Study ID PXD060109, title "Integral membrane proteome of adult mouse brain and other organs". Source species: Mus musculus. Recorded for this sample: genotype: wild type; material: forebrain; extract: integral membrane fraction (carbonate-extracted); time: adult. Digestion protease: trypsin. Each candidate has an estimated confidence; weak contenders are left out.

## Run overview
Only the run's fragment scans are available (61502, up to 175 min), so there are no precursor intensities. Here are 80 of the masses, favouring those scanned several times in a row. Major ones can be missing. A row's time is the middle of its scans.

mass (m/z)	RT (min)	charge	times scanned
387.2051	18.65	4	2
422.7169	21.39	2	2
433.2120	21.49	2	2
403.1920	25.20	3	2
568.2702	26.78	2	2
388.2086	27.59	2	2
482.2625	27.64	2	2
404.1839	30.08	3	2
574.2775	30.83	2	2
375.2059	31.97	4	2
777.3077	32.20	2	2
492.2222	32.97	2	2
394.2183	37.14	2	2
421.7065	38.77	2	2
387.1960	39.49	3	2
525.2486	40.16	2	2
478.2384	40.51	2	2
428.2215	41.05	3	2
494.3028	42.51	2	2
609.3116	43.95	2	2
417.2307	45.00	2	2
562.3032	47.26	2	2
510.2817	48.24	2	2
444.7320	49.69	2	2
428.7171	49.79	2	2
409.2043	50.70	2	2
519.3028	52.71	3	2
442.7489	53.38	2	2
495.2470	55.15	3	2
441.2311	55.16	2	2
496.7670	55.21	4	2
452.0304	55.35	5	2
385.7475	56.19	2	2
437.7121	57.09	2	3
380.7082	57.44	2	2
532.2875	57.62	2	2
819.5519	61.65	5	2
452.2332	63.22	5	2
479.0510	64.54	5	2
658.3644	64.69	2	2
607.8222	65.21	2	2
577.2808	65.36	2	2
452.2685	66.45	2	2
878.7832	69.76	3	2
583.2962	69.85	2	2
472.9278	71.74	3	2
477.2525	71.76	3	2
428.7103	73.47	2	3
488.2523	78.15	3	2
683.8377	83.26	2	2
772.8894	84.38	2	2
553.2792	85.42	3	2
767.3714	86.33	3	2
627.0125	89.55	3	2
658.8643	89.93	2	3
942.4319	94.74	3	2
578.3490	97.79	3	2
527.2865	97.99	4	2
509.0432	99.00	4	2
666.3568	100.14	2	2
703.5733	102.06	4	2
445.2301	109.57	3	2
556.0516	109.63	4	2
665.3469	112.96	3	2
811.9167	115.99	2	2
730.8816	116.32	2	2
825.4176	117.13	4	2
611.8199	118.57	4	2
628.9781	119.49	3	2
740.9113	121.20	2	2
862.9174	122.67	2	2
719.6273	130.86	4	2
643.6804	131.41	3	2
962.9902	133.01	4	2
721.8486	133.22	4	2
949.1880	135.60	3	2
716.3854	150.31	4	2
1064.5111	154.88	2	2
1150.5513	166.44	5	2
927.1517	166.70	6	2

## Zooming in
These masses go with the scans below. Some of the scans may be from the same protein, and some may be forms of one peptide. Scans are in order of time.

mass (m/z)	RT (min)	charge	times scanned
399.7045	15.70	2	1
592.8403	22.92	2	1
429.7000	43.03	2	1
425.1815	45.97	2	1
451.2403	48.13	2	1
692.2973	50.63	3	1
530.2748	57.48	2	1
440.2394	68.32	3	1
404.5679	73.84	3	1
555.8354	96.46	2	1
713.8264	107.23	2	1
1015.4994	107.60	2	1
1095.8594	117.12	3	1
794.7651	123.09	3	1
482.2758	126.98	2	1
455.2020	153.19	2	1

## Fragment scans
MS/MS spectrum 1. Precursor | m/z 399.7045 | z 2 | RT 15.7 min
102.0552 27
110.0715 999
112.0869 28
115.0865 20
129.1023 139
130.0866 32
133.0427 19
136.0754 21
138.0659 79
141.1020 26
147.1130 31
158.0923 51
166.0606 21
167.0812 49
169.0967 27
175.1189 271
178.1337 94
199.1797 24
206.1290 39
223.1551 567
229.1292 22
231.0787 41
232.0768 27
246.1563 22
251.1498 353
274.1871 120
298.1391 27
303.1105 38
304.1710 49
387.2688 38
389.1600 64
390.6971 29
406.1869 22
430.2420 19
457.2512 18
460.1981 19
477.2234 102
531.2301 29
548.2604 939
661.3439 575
Matched peaks: y1 175.1189; y2 246.1563; y3 406.1869; y4 477.2234; y5 548.2604; y6 661.3439; b2 251.1498; y1-NH3 158.0923; y2-NH3 229.1292; y3-NH3 389.1600; y4-NH3 460.1981; y5-NH3 531.2301; a2 223.1551; precursor-H2O 2+ 390.6971; internal AC[Carbamidomethyl] 232.0768; internal AAC[Carbamidomethyl] 303.1105; Imm-H 110.0715; Imm-R-NH3 112.0869; Imm-C(cam) 133.0427
Best match: HLAAC[Carbamidomethyl]AR (prob. 99%)
From: IQ motif and Sec7 domain 1 (Iqsec1, A0A1D5RM83)

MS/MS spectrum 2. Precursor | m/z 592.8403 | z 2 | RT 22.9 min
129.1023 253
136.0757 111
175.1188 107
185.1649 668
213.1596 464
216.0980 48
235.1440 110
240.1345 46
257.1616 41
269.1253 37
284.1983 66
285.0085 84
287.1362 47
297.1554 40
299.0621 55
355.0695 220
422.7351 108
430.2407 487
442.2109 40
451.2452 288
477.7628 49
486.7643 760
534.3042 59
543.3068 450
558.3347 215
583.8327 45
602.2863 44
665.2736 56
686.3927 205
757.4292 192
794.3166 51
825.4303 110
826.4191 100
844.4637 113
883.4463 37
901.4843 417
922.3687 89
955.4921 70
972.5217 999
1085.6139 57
Matched peaks: y1 175.1188; y4 430.2407; y5 558.3347; y6 686.3927; y7 757.4292; y8 844.4637; y8 2+ 422.7351; y9 901.4843; y9 2+ 451.2452; y10 972.5217; y10 2+ 486.7643; y11 1085.6139; y11 2+ 543.3068; b2 213.1596; b3 284.1983; y10-NH3 955.4921; y10-H2O 2+ 477.7628; y11-H2O 2+ 534.3042; a2 185.1649; precursor-H2O 2+ 583.8327; internal AGS 216.0980; internal QK 257.1616; internal SAQ-H2O 269.1253; internal SAQ 287.1362
Best match: VLAGSAQKPASR (prob. 99%)
From: Pyruvate dehydrogenase E1 component subunit alpha, somatic form, mitochondrial (Pdha1, P35486)

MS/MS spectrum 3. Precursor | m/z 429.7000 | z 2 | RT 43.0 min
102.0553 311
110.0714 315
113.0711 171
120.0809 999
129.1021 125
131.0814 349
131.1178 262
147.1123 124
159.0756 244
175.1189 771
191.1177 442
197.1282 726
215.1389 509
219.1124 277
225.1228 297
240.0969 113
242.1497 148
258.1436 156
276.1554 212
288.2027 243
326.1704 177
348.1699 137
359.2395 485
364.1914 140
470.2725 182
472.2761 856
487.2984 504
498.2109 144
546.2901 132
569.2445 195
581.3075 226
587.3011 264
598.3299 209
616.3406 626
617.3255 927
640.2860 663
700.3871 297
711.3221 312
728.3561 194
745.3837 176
Matched peaks: y1 175.1189; y3 498.2109; y4 569.2445; y5 640.2860; y6 711.3221; b2 219.1124; a2 191.1177; Imm-F 120.0809
Best match: FAAAYC[Carbamidomethyl]R (prob. 99%)
From: Pyruvate dehydrogenase E1 component subunit alpha, somatic form, mitochondrial (Pdha1, P35486)

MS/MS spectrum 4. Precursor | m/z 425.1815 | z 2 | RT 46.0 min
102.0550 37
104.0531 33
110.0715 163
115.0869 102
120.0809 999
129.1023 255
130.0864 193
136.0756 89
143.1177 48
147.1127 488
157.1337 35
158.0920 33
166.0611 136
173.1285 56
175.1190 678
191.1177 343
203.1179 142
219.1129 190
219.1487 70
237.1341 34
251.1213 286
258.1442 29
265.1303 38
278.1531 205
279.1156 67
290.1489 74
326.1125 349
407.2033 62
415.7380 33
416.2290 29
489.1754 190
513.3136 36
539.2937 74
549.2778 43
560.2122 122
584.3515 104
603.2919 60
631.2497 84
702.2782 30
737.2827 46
Compared with scan 3, the neutral mass is about 9.04 Da lighter. Shared peaks include scan 3's b2 and y1. Moved by the same mass: scan 3's y3 to 489.1754, y4 to 560.2122, y5 to 631.2497.
Matched peaks: y1 175.1190; y2 326.1125; y3 489.1754; y4 560.2122; y5 631.2497; b2 219.1129; b3 290.1489; y1-NH3 158.0920; a2 191.1177; Imm-F 120.0809; Imm-Y 136.0756
Best match: FAAAYC[Trioxidation]R (prob. 90%)
From: Pyruvate dehydrogenase E1 component subunit alpha, somatic form, mitochondrial (Pdha1, P35486)

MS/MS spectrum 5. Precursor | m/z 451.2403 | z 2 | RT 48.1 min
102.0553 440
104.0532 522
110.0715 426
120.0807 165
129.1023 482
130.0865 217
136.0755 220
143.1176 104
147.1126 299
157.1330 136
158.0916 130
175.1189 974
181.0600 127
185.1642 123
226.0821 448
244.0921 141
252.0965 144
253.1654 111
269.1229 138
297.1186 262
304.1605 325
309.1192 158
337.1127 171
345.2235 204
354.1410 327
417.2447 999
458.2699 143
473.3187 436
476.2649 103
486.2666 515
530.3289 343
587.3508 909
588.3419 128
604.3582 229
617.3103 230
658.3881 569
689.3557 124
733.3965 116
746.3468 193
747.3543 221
Matched peaks: y1 175.1189; y2 304.1605; y3 417.2447; y4 530.3289; y5 587.3508; y6 658.3881; b2 244.0921; y1-NH3 158.0916; b2-H2O 226.0821; b3-H2O 297.1186; b4-H2O 354.1410; a1 102.0553
Best match: ENAGLLER (prob. 99%)
From: IQ motif and Sec7 domain 1 (Iqsec1, A0A1D5RM83)
Probable second peptide in the scan: LRSEMEMGLRK/3 at m/z 450.57, with y1 147.1126; y4 473.3187; b4 486.2666; y5 604.3582; b5 617.3103; y6 733.3965; b6 746.3468

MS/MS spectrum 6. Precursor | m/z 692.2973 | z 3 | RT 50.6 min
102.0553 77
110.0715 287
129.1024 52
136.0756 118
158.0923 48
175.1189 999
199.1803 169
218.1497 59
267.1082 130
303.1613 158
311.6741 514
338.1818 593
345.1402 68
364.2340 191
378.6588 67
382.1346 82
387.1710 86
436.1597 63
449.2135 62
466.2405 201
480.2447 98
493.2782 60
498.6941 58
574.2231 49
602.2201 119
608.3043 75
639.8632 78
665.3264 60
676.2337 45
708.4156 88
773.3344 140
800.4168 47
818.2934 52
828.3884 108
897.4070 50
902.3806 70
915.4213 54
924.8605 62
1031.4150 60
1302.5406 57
Matched peaks: y1 175.1189; y2 338.1818; y3 466.2405; y4 2+ 311.6741; y5 773.3344; y5 2+ 387.1710; y6 902.3806; y7 1031.4150; y14 2+ 924.8605; b3 364.2340; b4 493.2782; b5 608.3043; b6 665.3264; b7 828.3884; b8 915.4213; b11 1302.5406; y1-NH3 158.0923; y3-NH3 449.2135; y4-NH3 2+ 303.1613; y5-NH3 2+ 378.6588; b8-H2O 897.4070; a2 199.1803; internal HE 267.1082; internal HED 382.1346; internal C[Trioxidation]RQ 436.1597; Imm-E 102.0553; Imm-H 110.0715; Imm-Y 136.0756
Best match: IIHEDGYSEEEC[Trioxidation]RQYR (prob. 85%)
From: Guanine nucleotide-binding protein G(i) subunit alpha-2 (Gnai2, P08752)

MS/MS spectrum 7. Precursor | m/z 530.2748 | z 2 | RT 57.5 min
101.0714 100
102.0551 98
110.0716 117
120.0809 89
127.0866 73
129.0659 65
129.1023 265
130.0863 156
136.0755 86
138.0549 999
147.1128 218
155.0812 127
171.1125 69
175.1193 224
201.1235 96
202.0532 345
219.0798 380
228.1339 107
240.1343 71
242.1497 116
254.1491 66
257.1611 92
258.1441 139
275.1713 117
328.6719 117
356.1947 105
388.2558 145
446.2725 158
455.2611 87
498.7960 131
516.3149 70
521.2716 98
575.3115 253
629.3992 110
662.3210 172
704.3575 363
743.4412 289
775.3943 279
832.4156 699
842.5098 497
Matched peaks: y1 175.1193; y4 446.2725; y5 575.3115; y6 704.3575; y7 775.3943; y8 832.4156; b3 228.1339; b5 356.1947; precursor-H2O 2+ 521.2716; internal LGA 242.1497; Imm-E 102.0551
Best match: GGLGAEEASLR (prob. 99%)
From: Probable G-protein coupled receptor 162 (Gpr162, Q3UN16)
Probable second peptide in the scan: AM[Oxidation]VNLQIQK/2 at m/z 530.79, with y1 147.1128; b2 219.0798; y2 275.1713; y3 388.2558; y4 516.3149; y5 629.3992; y6 743.4412; y7 842.5098

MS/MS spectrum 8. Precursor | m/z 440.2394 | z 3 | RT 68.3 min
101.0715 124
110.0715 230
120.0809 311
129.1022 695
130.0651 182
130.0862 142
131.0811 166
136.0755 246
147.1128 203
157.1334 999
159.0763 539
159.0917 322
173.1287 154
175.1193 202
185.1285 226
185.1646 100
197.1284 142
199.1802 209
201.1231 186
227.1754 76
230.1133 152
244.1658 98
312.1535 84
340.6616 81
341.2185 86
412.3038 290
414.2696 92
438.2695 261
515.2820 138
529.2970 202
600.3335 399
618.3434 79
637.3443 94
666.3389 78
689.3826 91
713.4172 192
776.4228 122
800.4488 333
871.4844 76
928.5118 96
Matched peaks: no ion series assigned
Best match: unknown

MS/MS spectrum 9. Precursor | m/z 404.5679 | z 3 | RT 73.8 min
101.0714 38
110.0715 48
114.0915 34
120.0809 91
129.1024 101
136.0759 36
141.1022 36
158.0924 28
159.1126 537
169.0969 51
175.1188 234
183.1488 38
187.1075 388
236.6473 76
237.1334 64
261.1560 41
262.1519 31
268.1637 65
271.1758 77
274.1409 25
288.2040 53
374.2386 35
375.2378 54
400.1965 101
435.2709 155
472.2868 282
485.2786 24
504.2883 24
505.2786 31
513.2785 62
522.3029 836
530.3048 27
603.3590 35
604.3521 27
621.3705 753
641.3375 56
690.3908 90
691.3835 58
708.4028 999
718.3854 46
Matched peaks: y1 175.1188; y2 262.1519; y3 375.2378; y4 472.2868; y4 2+ 236.6473; b2 237.1334; b3 400.1965; b4 513.2785; b5 641.3375; y1-NH3 158.0924; Imm-Q 101.0714; Imm-H 110.0715; Imm-Y 136.0759
Best match: VHYLQVPLSR (prob. 99%)
From: Probable G-protein coupled receptor 162 (Gpr162, Q3UN16)

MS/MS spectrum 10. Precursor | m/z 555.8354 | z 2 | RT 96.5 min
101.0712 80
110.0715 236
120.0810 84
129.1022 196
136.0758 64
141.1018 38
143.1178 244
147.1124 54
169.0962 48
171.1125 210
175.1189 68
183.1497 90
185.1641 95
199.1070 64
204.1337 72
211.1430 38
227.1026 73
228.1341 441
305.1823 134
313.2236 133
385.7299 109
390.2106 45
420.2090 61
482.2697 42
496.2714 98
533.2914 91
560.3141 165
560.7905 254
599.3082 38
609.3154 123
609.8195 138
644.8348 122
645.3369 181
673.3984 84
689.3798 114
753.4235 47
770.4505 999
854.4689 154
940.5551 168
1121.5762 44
Matched peaks: y1 175.1189; y4 390.2106; y6 560.3141; y7 673.3984; y8 770.4505; y8 2+ 385.7299; y10 940.5551; b2 171.1125; b3 228.1341; y8-NH3 753.4235; a2 143.1178; internal LP-CO 183.1497; internal LP 211.1430
Best match: AVGLPLGLSAGR (prob. 99%)
From: Probable G-protein coupled receptor 162 (Gpr162, Q3UN16)
Probable second peptide in the scan: RLEAELAAHEPAIQGVLDTGK/4 at m/z 555.30, with y1 147.1124; y2 204.1337; y3 305.1823; y4 420.2090; y5 533.2914; y7 689.3798; b8 854.4689

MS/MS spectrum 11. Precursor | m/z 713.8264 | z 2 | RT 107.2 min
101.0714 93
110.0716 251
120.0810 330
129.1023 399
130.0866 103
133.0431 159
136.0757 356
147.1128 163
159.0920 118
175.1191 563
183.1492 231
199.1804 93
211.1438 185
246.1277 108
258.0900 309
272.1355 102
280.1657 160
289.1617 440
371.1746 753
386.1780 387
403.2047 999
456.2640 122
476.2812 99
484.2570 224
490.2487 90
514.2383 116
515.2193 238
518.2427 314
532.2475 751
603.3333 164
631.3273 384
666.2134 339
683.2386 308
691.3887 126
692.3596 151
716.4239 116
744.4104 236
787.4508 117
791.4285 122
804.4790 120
Matched peaks: y1 175.1191; y2 289.1617; y3 403.2047; y4 532.2475; y5 683.2386; b2 211.1438; b3 371.1746; b4 484.2570; b5 631.3273; b6 744.4104; y2-NH3 272.1355; y3-NH3 386.1780; y4-H2O 514.2383; y4-NH3 515.2193; y5-NH3 666.2134; a2 183.1492; a4 456.2640; a5 603.3333; internal PC[Carbamidomethyl] 258.0900; internal PC[Carbamidomethyl]IF 518.2427; Imm-F 120.0810; Imm-C(cam) 133.0431
Best match: LPC[Carbamidomethyl]IFIC[Trioxidation]ENNR (prob. 85%)
From: Pyruvate dehydrogenase E1 component subunit alpha, somatic form, mitochondrial (Pdha1, P35486)

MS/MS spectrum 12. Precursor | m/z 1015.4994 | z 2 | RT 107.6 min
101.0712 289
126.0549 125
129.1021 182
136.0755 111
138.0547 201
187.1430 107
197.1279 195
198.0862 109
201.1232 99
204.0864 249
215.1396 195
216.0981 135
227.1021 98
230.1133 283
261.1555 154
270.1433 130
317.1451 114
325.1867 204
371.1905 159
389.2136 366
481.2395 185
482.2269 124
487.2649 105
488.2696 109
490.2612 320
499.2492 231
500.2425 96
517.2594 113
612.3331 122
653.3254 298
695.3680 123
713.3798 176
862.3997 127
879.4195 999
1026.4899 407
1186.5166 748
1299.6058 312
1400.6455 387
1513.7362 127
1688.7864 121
Matched peaks: y2 261.1555; y4 389.2136; y5 490.2612; y6 653.3254; y8 879.4195; y9 1026.4899; y10 1186.5166; y11 1299.6058; y12 1400.6455; y13 1513.7362; b2 215.1396; b5 517.2594; y1-H2O 129.1021; y8-NH3 862.3997; b2-H2O 197.1279; b3-H2O 325.1867; b5-H2O 499.2492; b6-H2O 612.3331; b7-H2O 713.3798; a2 187.1430; internal QS-H2O 198.0862; internal SL 201.1232; internal QS 216.0981; internal PE 227.1021; internal TQ 230.1133; internal TQS 317.1451; Imm-Q 101.0712; Imm-Y 136.0755
Best match: ITQSSLTIC[Carbamidomethyl]FPEYTGANK (prob. 99%)
From: Guanine nucleotide-binding protein G(i) subunit alpha-2 (Gnai2, P08752)

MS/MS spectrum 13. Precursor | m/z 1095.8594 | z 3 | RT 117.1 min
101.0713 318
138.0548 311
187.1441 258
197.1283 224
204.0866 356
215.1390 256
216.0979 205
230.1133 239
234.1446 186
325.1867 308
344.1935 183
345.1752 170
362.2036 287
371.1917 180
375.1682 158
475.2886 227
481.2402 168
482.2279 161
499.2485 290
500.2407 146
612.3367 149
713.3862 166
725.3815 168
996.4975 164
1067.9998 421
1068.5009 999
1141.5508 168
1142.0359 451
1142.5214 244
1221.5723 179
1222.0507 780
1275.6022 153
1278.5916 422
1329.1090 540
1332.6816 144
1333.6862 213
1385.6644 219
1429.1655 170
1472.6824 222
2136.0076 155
Matched peaks: y2 234.1446; y3 362.2036; y4 475.2886; y6 725.3815; y9 996.4975; y19 2+ 1067.9998; b2 215.1390; y3-H2O 344.1935; y3-NH3 345.1752; y12-NH3 1385.6644; b2-H2O 197.1283; b3-H2O 325.1867; b5-H2O 499.2485; b5-NH3 500.2407; b6-H2O 612.3367; b7-H2O 713.3862; a2 187.1441; internal TGA 230.1133; internal TIC[Carbamidomethyl] 375.1682; Imm-Q 101.0713; y19 2+ isotope 1068.5009
Best match: ITQSSLTIC[Carbamidomethyl]FPEYTGANKYDEAASYIQSK (prob. 90%)
From: Guanine nucleotide-binding protein G(i) subunit alpha-2 (Gnai2, P08752)

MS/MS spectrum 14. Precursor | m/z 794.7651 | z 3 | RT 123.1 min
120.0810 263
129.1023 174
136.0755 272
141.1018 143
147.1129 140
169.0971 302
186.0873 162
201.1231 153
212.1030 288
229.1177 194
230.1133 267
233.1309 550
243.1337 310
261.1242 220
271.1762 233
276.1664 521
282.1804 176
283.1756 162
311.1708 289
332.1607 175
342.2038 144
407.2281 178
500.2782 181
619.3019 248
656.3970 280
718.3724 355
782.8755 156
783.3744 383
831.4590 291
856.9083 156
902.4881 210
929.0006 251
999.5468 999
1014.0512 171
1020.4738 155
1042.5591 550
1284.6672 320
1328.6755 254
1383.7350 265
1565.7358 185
Matched peaks: y2 276.1664; y5 619.3019; y6 718.3724; y7 831.4590; y8 902.4881; y9 999.5468; y9 2+ 500.2782; y17 2+ 929.0006; y19 2+ 1014.0512; y20 2+ 1042.5591; b3 186.0873; b14 1284.6672; b15 1383.7350; y7-H2O 2+ 407.2281; internal PA-CO 141.1018; internal PA 169.0971; internal EV-CO 201.1231; internal EV 229.1177; internal PAI 282.1804; Imm-F 120.0810
Best match: AGGLGGLGTRPAFEVPAIVVEDTR (prob. 90%)
From: Probable G-protein coupled receptor 162 (Gpr162, Q3UN16)

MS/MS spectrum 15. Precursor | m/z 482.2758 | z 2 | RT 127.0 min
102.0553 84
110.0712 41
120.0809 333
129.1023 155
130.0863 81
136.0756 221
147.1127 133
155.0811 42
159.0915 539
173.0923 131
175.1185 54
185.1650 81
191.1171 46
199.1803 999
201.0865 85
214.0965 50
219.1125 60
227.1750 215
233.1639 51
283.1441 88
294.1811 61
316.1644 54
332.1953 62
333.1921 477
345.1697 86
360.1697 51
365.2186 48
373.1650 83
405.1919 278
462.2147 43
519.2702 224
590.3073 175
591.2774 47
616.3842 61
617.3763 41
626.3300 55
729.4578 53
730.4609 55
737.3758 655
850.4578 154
Matched peaks: y1 147.1127; y2 333.1921; y3 519.2702; y4 590.3073; y5 737.3758; y6 850.4578; b2 227.1750; y1-H2O 129.1023; y1-NH3 130.0863; y2-NH3 316.1644; a2 199.1803; internal FA-CO 191.1171; internal FA 219.1125; internal IFA 332.1953; internal WW-CO 345.1697; internal WW 373.1650; internal FAW 405.1919; Imm-F 120.0809; Imm-W 159.0915
Best match: IIFAWWK (prob. 99%)
From: a variant or close relative of RUS family member 1 (Rusf1, Q91W34)

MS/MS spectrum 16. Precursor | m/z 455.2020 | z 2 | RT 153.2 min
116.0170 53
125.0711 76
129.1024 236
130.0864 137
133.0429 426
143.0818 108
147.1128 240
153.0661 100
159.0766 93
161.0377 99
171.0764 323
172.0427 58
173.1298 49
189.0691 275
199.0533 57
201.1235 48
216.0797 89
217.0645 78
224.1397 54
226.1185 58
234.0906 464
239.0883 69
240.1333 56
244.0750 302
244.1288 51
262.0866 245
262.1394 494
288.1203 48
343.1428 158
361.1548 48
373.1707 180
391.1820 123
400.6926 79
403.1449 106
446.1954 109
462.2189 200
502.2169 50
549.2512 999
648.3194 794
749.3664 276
Matched peaks: y1 147.1128; y2 262.1394; y3 391.1820; y4 462.2189; y5 549.2512; y6 648.3194; y7 749.3664; b2 262.0866; b3 361.1548; y1-H2O 129.1024; y1-NH3 130.0864; y2-H2O 244.1288; y3-H2O 373.1707; b2-H2O 244.0750; b3-H2O 343.1428; a1 133.0429; a2 234.0906; precursor-H2O 2+ 446.1954; internal SA 159.0766; internal TV-CO 173.1298; internal TV 201.1235; internal SAE 288.1203; internal SAED 403.1449
Best match: C[Carbamidomethyl]TVSAEDK (prob. 99%)
From: Guanine nucleotide-binding protein G(i) subunit alpha-2 (Gnai2, P08752)

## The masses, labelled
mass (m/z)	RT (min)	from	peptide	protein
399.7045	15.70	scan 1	HLAAC[Carbamidomethyl]AR	Iqsec1
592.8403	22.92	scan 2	VLAGSAQKPASR	Pdha1
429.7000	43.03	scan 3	FAAAYC[Carbamidomethyl]R	Pdha1
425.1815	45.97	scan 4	FAAAYC[Trioxidation]R	Pdha1
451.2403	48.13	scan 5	ENAGLLER	Iqsec1
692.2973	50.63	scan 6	IIHEDGYSEEEC[Trioxidation]RQYR	Gnai2
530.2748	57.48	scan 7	GGLGAEEASLR	Gpr162
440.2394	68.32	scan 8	no label	-
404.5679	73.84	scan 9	VHYLQVPLSR	Gpr162
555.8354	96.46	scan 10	AVGLPLGLSAGR	Gpr162
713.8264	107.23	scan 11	LPC[Carbamidomethyl]IFIC[Trioxidation]ENNR	Pdha1
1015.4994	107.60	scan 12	ITQSSLTIC[Carbamidomethyl]FPEYTGANK	Gnai2
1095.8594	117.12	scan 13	ITQSSLTIC[Carbamidomethyl]FPEYTGANKYDEAASYIQSK	Gnai2
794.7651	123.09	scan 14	AGGLGGLGTRPAFEVPAIVVEDTR	Gpr162
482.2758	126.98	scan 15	IIFAWWK	a variant or close relative of Rusf1
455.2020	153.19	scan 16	C[Carbamidomethyl]TVSAEDK	Gnai2

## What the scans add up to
- Scans 1 and 5: 2 peptides of IQ motif and Sec7 domain 1 (Iqsec1, A0A1D5RM83). These scans cover residues 49-56 and 60-66 of its 1051 residues.
- Scans 2, 3, 4 and 11: 3 peptides of Pyruvate dehydrogenase E1 component subunit alpha, somatic form, mitochondrial (Pdha1, P35486). These scans cover residues 11-22, 216-226 and 268-274 of its 390 residues.
- Scans 6, 12, 13 and 16: 4 peptides of Guanine nucleotide-binding protein G(i) subunit alpha-2 (Gnai2, P08752). These scans cover residues 3-10, 55-70 and 279-307 of its 355 residues.
- Scans 7, 9, 10 and 14: 4 peptides of Probable G-protein coupled receptor 162 (Gpr162, Q3UN16). These scans cover residues 4-14, 227-250, 401-410 and 547-558 of its 588 residues.